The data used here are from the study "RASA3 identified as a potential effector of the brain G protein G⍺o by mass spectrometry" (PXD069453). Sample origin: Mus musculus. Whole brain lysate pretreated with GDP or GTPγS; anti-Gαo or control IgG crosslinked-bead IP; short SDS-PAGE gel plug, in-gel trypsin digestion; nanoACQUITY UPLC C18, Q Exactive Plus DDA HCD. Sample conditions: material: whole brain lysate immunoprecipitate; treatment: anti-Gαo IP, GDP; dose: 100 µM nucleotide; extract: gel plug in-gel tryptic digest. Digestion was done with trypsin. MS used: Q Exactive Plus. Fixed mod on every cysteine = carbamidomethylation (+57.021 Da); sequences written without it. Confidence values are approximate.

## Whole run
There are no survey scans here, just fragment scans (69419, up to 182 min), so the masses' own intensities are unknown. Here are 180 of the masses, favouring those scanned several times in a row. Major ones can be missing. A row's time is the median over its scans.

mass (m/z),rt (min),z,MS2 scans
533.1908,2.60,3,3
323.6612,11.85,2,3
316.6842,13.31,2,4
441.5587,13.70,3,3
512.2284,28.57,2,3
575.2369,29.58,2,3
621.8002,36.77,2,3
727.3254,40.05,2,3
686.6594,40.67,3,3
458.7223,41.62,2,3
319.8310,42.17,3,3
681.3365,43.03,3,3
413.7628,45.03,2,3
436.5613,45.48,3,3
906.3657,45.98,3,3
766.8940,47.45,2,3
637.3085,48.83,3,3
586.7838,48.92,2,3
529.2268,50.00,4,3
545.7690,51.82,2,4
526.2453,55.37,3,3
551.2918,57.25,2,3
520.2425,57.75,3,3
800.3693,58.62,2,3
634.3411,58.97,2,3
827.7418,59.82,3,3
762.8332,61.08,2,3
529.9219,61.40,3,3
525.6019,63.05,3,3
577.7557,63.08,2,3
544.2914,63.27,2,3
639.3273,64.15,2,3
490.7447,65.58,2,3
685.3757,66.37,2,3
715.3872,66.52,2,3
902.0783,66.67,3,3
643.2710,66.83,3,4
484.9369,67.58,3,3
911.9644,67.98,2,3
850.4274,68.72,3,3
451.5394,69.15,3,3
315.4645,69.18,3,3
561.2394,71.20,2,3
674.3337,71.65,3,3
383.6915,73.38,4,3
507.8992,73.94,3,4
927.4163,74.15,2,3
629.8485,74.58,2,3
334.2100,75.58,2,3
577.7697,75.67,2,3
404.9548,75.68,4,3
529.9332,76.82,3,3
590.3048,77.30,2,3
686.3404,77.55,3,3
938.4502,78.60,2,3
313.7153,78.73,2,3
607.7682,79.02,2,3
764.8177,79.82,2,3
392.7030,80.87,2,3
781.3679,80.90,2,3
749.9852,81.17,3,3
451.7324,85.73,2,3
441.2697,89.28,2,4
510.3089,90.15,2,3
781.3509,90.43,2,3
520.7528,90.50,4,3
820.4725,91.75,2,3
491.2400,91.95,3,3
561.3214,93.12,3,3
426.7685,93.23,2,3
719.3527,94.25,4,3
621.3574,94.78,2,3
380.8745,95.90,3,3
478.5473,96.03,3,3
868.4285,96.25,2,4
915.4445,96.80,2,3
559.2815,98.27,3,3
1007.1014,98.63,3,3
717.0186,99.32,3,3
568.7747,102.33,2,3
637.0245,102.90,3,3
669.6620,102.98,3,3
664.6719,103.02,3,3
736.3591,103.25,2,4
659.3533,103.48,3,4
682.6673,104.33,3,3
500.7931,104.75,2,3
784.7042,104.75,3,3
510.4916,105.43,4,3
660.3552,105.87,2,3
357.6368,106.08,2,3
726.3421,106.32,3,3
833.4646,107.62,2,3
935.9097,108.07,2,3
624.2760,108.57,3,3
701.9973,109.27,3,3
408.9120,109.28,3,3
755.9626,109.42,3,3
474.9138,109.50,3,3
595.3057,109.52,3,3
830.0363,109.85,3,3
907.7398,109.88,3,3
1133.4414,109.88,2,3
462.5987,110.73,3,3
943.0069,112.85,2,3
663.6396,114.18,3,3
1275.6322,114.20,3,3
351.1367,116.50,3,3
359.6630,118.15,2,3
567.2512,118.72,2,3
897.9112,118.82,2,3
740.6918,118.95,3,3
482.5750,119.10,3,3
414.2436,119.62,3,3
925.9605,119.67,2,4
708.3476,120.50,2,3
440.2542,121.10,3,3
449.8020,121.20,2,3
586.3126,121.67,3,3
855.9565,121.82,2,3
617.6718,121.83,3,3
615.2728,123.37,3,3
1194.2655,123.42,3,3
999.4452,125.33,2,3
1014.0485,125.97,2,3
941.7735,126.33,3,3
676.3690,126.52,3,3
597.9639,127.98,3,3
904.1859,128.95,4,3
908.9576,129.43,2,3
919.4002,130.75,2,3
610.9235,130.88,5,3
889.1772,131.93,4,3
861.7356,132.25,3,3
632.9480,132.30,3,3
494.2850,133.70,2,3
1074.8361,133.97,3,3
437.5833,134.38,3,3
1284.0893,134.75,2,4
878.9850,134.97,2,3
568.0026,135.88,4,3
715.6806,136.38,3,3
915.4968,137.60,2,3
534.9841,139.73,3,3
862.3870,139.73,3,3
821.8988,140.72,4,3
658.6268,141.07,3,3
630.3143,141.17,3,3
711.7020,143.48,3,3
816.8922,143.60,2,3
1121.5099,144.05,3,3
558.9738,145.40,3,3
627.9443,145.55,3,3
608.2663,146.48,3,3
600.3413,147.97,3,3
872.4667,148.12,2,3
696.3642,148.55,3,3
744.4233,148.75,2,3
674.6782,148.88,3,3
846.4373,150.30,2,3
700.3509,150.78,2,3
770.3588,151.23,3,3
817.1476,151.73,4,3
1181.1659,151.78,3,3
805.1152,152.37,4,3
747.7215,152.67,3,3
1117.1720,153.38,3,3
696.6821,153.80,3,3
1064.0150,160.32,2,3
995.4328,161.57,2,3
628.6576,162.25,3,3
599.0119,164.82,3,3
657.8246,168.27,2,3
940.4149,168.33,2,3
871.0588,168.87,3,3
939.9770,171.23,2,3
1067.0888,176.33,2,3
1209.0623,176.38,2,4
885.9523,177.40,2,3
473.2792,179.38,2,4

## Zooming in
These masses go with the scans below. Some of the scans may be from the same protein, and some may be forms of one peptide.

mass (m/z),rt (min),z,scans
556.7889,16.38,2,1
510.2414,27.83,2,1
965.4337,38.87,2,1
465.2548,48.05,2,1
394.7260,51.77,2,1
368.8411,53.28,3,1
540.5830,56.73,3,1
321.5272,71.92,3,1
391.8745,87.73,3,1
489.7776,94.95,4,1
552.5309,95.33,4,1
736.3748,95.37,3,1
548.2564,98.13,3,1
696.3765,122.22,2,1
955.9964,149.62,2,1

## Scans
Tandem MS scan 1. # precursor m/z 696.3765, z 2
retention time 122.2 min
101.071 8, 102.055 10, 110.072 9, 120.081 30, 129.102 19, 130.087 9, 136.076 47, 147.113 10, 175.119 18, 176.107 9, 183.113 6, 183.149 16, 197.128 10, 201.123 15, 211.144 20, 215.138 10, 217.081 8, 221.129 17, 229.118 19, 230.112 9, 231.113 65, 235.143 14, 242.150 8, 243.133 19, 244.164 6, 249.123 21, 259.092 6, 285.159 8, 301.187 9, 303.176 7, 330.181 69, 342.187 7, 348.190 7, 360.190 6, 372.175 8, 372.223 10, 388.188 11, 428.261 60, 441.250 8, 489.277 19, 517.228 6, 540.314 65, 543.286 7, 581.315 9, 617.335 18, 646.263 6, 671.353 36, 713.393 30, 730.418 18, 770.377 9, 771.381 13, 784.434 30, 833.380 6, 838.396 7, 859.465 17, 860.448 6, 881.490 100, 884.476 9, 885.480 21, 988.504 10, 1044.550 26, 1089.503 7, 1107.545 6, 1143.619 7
Identified fragments:
120.081: immonium F
129.102: y(1)-18
130.087: y(1)-17
136.076: immonium Y
147.113: y(1)
183.113: TV-18 internal
183.149: PI-28 internal
201.123: TV internal
211.144: PI internal
221.129: a(2)
231.113: b(2)-18
244.164: y(2)
249.123: b(2)
301.187: y(3)
330.181: b(3)-18
342.187: PIM internal
348.190: b(3)
360.190: VYP internal
372.223: y(4)
441.250: y(9)^2
540.314: y(6)
581.315: PIMPAA internal
671.353: y(7)
784.434: y(8)
881.490: y(9)
1044.550: y(10)
1143.619: y(11)
Call: FTVYPIMPAAGPK
Match confidence: secure
Next best: nothing close

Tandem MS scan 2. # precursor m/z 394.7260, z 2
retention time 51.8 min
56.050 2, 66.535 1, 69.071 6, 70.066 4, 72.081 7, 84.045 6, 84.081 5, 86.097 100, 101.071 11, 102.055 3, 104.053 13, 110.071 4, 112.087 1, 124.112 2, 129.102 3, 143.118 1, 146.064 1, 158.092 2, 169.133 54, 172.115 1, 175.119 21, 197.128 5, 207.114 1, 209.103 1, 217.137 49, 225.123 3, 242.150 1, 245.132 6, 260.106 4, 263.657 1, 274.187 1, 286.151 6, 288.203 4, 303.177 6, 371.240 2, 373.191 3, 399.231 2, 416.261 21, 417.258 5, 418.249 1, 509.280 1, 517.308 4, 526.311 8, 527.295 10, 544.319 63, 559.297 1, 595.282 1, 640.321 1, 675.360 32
Identified fragments:
72.081: immonium V
84.045: immonium Q-17
86.097: immonium L/I
101.071: immonium Q
104.053: immonium M
112.087: immonium R-17
158.092: y(1)-17
175.119: y(1)
217.137: a(2)
242.150: AAV internal
245.132: b(2)
260.106: MQ internal
274.187: y(2)
373.191: b(3)
399.231: y(4)-17
416.261: y(4)
527.295: y(5)-17
544.319: y(5)
675.360: y(6)
Call: LMQAAVR
Match confidence: probable
Next best: nothing close

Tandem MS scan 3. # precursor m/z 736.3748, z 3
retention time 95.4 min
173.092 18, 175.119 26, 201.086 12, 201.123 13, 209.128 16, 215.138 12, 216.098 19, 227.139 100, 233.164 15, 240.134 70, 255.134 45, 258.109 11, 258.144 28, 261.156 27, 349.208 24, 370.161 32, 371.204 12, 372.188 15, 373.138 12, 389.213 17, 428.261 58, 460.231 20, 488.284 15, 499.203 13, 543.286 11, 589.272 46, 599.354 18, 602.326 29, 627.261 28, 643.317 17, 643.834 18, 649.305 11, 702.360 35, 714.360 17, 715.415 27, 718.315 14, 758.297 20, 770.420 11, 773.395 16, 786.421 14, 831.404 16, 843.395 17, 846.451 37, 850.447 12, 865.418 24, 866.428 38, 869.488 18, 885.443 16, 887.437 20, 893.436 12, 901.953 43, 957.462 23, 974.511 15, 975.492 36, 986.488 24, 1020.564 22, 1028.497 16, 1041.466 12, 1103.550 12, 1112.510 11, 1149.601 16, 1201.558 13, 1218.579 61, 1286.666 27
Identified fragments:
240.134: b(3)-18
258.144: b(3)
349.208: y(3)
599.354: y(5)
643.834: y(11)^2
786.421: y(14)^2
850.447: y(7)
866.428: y(15)^2
893.436: y(16)-17^2
901.953: y(16)^2
975.492: y(17)^2
1020.564: y(9)
1149.601: y(10)
1286.666: y(11)
Call: GSLFACSVVHEGLHNHLTTK
Match confidence: secure
Next best: nothing close

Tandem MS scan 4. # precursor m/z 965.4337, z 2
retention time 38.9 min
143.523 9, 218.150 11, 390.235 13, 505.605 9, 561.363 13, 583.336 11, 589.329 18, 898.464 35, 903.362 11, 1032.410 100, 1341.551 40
Identified fragments:
218.150: y(2)
390.235: y(4)
589.329: y(6)
898.464: y(9)
903.362: b(7)
1032.410: b(8)
1341.551: b(11)
Call: RTEEEEEEPPDAQTAAK
Match confidence: probable
Next best: nothing close

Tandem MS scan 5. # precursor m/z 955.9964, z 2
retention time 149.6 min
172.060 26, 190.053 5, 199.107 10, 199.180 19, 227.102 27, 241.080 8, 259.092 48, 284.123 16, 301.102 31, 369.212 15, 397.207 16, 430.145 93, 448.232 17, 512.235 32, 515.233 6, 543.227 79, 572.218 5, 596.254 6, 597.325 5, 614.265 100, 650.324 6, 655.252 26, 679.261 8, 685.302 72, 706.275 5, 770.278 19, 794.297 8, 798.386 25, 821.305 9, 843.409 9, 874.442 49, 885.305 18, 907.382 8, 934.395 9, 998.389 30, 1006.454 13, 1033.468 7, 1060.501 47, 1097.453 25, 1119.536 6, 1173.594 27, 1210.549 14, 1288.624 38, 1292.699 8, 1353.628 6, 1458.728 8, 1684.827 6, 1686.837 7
Identified fragments:
199.180: a(2)
448.232: y(3)
874.442: y(7)
1060.501: y(9)
1173.594: y(10)
1288.624: y(11)
1458.728: y(13)
1684.827: y(15)
Call: LIPEGIDIGEPLTDCLR
Match confidence: probable
Next best: nothing close

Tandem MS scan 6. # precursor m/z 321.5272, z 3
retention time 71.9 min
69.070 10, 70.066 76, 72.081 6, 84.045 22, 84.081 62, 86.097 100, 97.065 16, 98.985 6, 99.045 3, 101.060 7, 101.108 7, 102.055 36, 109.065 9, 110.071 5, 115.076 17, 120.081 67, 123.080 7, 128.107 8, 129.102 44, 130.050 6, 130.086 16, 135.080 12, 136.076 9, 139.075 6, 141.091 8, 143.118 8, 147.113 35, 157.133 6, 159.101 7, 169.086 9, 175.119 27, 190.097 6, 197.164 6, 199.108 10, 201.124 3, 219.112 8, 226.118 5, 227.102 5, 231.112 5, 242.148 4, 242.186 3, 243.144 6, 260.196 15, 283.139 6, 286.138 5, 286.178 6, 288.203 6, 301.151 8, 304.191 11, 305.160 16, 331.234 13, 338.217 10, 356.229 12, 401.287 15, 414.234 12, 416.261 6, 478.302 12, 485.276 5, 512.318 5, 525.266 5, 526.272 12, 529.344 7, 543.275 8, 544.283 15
Identified fragments:
84.045: immonium E-18
84.081: immonium K-17
86.097: immonium L/I
101.108: a(1)
102.055: immonium E
120.081: immonium F
129.102: y(1)-18
130.086: y(1)-17
147.113: y(1)
226.118: b(2)-17
242.186: y(2)-18
243.144: b(2)
260.196: y(2)
331.234: y(3)
338.217: b(3)-18
356.229: b(3)
478.302: y(4)
485.276: b(4)
Call: KNIEFALK
Match confidence: secure
Next best: nothing close

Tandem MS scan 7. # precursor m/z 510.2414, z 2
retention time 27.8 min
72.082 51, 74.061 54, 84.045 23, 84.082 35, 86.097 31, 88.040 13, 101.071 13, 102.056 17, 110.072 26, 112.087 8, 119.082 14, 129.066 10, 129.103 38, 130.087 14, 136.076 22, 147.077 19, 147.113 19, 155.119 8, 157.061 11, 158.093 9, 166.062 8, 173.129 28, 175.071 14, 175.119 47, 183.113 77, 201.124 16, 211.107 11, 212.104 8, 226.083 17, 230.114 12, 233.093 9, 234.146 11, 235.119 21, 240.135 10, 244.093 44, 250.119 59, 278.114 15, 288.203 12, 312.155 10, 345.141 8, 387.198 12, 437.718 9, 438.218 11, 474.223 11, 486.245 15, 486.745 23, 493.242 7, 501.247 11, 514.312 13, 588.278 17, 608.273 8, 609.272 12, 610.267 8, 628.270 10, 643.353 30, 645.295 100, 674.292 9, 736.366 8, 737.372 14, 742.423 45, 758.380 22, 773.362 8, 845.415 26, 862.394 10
Identified fragments:
86.097: immonium L/I
88.040: immonium D
112.087: immonium R-17
147.077: a(2)
157.061: b(2)-18
158.093: y(1)-17
175.071: b(2)
175.119: y(1)
244.093: b(3)-18
387.198: y(3)
588.278: y(5)
628.270: y(6)-17
645.295: y(6)
758.380: y(7)
845.415: y(8)
Call: SSSLGNSPDR
Match confidence: secure
Next best: nothing close

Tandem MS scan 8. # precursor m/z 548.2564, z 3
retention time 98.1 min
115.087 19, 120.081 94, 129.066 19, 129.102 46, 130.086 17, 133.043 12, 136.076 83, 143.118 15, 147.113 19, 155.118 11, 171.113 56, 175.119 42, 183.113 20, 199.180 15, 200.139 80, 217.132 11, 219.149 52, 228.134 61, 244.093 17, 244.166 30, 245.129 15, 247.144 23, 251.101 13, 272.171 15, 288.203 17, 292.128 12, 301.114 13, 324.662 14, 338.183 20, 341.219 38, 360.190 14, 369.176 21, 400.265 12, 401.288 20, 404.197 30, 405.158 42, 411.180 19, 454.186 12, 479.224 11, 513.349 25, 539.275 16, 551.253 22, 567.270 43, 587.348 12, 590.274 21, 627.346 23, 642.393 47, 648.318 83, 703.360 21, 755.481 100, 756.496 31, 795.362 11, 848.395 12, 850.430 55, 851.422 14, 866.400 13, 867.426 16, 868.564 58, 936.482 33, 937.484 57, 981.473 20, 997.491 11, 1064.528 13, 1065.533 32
Identified fragments:
120.081: immonium F
129.102: a(2)
130.086: y(1)-17
133.043: immonium C(cam)
147.113: y(1)
244.166: y(2)
324.662: y(5)^2
404.197: y(3)
405.158: PFC internal
411.180: CHI internal
454.186: b(4)
539.275: a(5)
567.270: b(5)
648.318: y(5)
795.362: b(7)
848.395: y(7)
866.400: b(8)
Call: GVCHIPMAEPFCPK
Match confidence: secure
Next best: nothing close

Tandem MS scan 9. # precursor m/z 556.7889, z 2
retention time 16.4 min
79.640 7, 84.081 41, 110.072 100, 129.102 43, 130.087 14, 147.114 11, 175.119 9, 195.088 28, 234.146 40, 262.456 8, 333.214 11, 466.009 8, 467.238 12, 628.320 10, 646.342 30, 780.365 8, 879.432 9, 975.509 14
Identified fragments:
84.081: immonium K-17
110.072: immonium H
129.102: y(1)-18
130.087: y(1)-17
147.114: y(1)
195.088: b(2)
234.146: y(2)
333.214: y(3)
467.238: b(5)
646.342: y(6)
780.365: b(8)
879.432: b(9)
975.509: y(10)
Call: HGGSKPTDVSK
Match confidence: secure
Next best: nothing close

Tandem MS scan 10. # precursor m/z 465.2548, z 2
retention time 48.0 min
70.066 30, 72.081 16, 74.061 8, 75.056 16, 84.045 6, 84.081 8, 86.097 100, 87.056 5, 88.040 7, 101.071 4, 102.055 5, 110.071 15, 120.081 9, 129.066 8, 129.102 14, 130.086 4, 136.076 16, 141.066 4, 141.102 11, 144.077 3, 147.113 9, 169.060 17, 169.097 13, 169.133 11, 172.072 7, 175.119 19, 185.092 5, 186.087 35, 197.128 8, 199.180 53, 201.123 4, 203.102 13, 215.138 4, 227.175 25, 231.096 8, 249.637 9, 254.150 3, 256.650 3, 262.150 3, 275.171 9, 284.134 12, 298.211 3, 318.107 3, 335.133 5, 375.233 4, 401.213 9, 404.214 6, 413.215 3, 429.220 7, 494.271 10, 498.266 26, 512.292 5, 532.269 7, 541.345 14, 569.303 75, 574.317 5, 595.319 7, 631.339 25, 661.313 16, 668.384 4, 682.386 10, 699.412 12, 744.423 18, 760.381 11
Identified fragments:
84.045: immonium E-18
84.081: immonium K-17
86.097: immonium L/I
101.071: immonium Q
102.055: immonium E
129.102: y(1)-18
130.086: y(1)-17
147.113: y(1)
169.060: b(2)-17
186.087: b(2)
201.123: y(2)-17
275.171: y(3)
404.214: y(4)
413.215: b(5)
574.317: y(6)
631.339: y(7)
744.423: y(8)
Call: GQLGGIEGAK
Match confidence: secure
Next best: nothing close

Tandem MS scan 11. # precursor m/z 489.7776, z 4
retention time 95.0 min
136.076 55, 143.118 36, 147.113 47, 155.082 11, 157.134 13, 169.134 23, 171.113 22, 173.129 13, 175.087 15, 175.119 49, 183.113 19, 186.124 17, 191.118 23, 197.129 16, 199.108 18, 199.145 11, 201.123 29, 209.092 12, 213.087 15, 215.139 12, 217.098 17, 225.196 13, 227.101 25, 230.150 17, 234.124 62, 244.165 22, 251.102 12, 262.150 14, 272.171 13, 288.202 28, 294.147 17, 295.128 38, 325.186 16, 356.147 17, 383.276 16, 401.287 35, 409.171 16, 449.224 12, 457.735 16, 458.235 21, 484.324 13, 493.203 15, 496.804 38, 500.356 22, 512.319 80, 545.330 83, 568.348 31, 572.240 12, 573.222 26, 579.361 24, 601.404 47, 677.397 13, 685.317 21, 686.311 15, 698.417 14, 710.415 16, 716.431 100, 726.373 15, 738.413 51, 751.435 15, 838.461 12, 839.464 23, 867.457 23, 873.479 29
Identified fragments:
175.119: y(1)
272.171: y(2)
356.147: EPE internal
383.276: b(3)
484.324: a(4)
496.804: y(9)^2
512.319: b(4)
545.330: y(10)^2
579.361: y(5)
710.415: a(6)
738.413: b(6)
839.464: a(7)
867.457: b(7)
Call: RLLEPEEPGLSRPPLPR
Match confidence: probable
Next best: nothing close

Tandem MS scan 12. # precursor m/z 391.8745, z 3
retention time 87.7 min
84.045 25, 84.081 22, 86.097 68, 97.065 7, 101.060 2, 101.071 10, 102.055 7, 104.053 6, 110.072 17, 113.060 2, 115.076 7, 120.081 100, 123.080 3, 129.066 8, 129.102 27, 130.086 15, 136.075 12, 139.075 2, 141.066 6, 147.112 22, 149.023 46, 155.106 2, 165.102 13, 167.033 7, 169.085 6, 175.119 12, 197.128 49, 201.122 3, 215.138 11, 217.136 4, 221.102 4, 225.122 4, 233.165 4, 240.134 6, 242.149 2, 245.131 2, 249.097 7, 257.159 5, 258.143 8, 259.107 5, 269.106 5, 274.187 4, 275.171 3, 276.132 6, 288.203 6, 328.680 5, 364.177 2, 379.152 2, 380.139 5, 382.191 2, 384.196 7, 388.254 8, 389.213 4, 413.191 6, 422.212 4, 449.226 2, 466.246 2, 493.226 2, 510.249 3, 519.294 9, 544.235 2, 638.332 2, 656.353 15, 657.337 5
Identified fragments:
84.045: immonium E-18
84.081: immonium K-17
86.097: immonium L/I
101.071: immonium Q
102.055: a(1)
104.053: immonium M
110.072: immonium H
120.081: immonium F
129.102: y(1)-18
130.086: y(1)-17
147.112: y(1)
215.138: a(2)
217.136: ML-28 internal
225.122: b(2)-18
242.149: LQ internal
245.131: ML internal
257.159: y(2)-18
258.143: y(2)-17
269.106: HM internal
275.171: y(2)
276.132: FQ internal
328.680: y(5)^2
382.191: HML internal
384.196: y(6)-17^2
388.254: y(3)
413.191: FQH internal
466.246: y(7)^2
510.249: QHML internal
519.294: y(4)
544.235: FQHM internal
656.353: y(5)
Call: ELFQHMLQK
Match confidence: secure
Next best: nothing close

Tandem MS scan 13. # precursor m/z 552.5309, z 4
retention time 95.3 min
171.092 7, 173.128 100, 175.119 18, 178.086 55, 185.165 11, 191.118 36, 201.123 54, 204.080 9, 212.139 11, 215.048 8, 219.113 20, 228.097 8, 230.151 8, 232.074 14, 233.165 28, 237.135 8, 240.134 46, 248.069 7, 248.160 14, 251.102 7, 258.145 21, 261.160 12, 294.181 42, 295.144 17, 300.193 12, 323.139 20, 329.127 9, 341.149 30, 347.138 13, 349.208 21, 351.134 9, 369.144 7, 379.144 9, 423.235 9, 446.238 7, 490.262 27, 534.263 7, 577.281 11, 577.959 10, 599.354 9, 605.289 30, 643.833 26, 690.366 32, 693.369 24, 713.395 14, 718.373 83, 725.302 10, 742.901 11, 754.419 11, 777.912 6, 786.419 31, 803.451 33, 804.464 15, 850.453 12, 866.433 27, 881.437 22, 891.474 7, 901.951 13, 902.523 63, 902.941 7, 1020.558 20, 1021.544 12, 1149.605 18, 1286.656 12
Same neutral mass as scan 3, at another charge and at about the same time. Recurring here: that scan's y(7), y(9), y(10), y(11), y(11)^2, y(14)^2, y(15)^2 and y(16)^2.
Identified fragments:
230.151: a(3)
240.134: b(3)-18
248.160: y(2)
258.145: b(3)
329.127: CSV-18 internal
347.138: CSV internal
349.208: y(3)
379.144: FAC internal
423.235: SVVH internal
577.959: y(15)^3
599.354: y(5)
643.833: y(11)^2
693.369: y(12)^2
713.395: y(6)
742.901: y(13)^2
777.912: y(14)-17^2
786.419: y(14)^2
850.453: y(7)
866.433: y(15)^2
901.951: y(16)^2
1020.558: y(9)
1149.605: y(10)
1286.656: y(11)
Call: GSLFACSVVHEGLHNHLTTK
Match confidence: secure
Next best: nothing close

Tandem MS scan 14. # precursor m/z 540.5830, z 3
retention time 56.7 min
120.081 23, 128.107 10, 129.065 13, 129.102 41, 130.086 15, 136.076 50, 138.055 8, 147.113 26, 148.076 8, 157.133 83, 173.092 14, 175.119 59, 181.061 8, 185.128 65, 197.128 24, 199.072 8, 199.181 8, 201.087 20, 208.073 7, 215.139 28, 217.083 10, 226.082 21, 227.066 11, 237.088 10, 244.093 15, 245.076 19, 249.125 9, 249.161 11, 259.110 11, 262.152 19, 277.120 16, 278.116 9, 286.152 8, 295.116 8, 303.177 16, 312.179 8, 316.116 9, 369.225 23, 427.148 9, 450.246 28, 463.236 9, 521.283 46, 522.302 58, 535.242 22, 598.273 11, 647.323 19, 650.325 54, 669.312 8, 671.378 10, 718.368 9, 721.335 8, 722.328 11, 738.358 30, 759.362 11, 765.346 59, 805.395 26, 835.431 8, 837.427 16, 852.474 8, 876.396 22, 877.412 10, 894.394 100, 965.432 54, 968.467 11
Identified fragments:
120.081: immonium F
175.119: y(1)
215.139: a(2)
312.179: y(2)
647.323: y(5)
718.368: y(6)
805.395: y(7)
Call: EIDEQEASASTFHR
Match confidence: probable
Next best: nothing close

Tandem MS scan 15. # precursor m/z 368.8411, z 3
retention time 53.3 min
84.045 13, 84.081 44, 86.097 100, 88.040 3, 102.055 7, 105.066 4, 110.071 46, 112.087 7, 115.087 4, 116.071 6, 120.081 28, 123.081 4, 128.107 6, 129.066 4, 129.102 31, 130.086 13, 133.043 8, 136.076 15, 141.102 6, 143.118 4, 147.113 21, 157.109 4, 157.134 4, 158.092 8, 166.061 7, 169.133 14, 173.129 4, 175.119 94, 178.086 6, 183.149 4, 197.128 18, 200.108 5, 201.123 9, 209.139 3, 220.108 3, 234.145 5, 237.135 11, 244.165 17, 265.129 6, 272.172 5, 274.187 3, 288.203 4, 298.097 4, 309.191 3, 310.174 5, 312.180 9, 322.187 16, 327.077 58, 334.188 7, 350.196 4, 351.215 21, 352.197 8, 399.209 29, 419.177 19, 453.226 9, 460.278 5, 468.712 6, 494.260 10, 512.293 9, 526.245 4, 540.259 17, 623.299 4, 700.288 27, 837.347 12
Identified fragments:
110.071: immonium H
112.087: immonium R-17
120.081: immonium F
133.043: immonium C(cam)
141.102: a(2)
157.109: y(1)-18
158.092: y(1)-17
175.119: y(1)
322.187: y(2)
334.188: PVH internal
419.177: y(6)^2
453.226: y(3)
468.712: y(7)^2
540.259: y(4)
700.288: y(5)
837.347: y(6)
Call: APVHCSMFR
Match confidence: secure
Next best: nothing close

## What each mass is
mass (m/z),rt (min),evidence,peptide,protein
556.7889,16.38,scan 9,HGGSKPTDVSK,Pclo
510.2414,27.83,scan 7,SSSLGNSPDR,Atat1
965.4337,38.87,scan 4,RTEEEEEEPPDAQTAAK,Rgs10
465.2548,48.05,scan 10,GQLGGIEGAK,Herc2
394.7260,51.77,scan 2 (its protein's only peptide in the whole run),LMQAAVR,Kars1 (rests on one peptide)
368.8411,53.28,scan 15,APVHCSMFR,Herc2
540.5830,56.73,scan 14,EIDEQEASASTFHR,Herc2
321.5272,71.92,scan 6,KNIEFALK,Herc2
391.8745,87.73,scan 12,ELFQHMLQK,Atat1
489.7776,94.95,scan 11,RLLEPEEPGLSRPPLPR,Afdn
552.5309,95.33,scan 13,GSLFACSVVHEGLHNHLTTK,Igh
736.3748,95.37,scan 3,GSLFACSVVHEGLHNHLTTK,Igh
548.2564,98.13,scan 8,GVCHIPMAEPFCPK,Mtap
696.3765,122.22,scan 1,FTVYPIMPAAGPK,Herc2
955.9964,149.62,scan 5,LIPEGIDIGEPLTDCLR,Herc2

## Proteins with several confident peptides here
- Scans 1, 5, 6, 10, 14 and 15: 6 peptides of E3 ubiquitin-protein ligase HERC2 (Herc2, Q4U2R1). These scans cover residues 971-984, 1700-1716, 2474-2481, 3706-3718, 3965-3974 and 4528-4536 of its 4836 residues.
- Scans 7 and 12: 2 peptides of Alpha-tubulin N-acetyltransferase 1 (Atat1, Q8K341). These scans cover residues 138-146 and 270-279 of its 421 residues.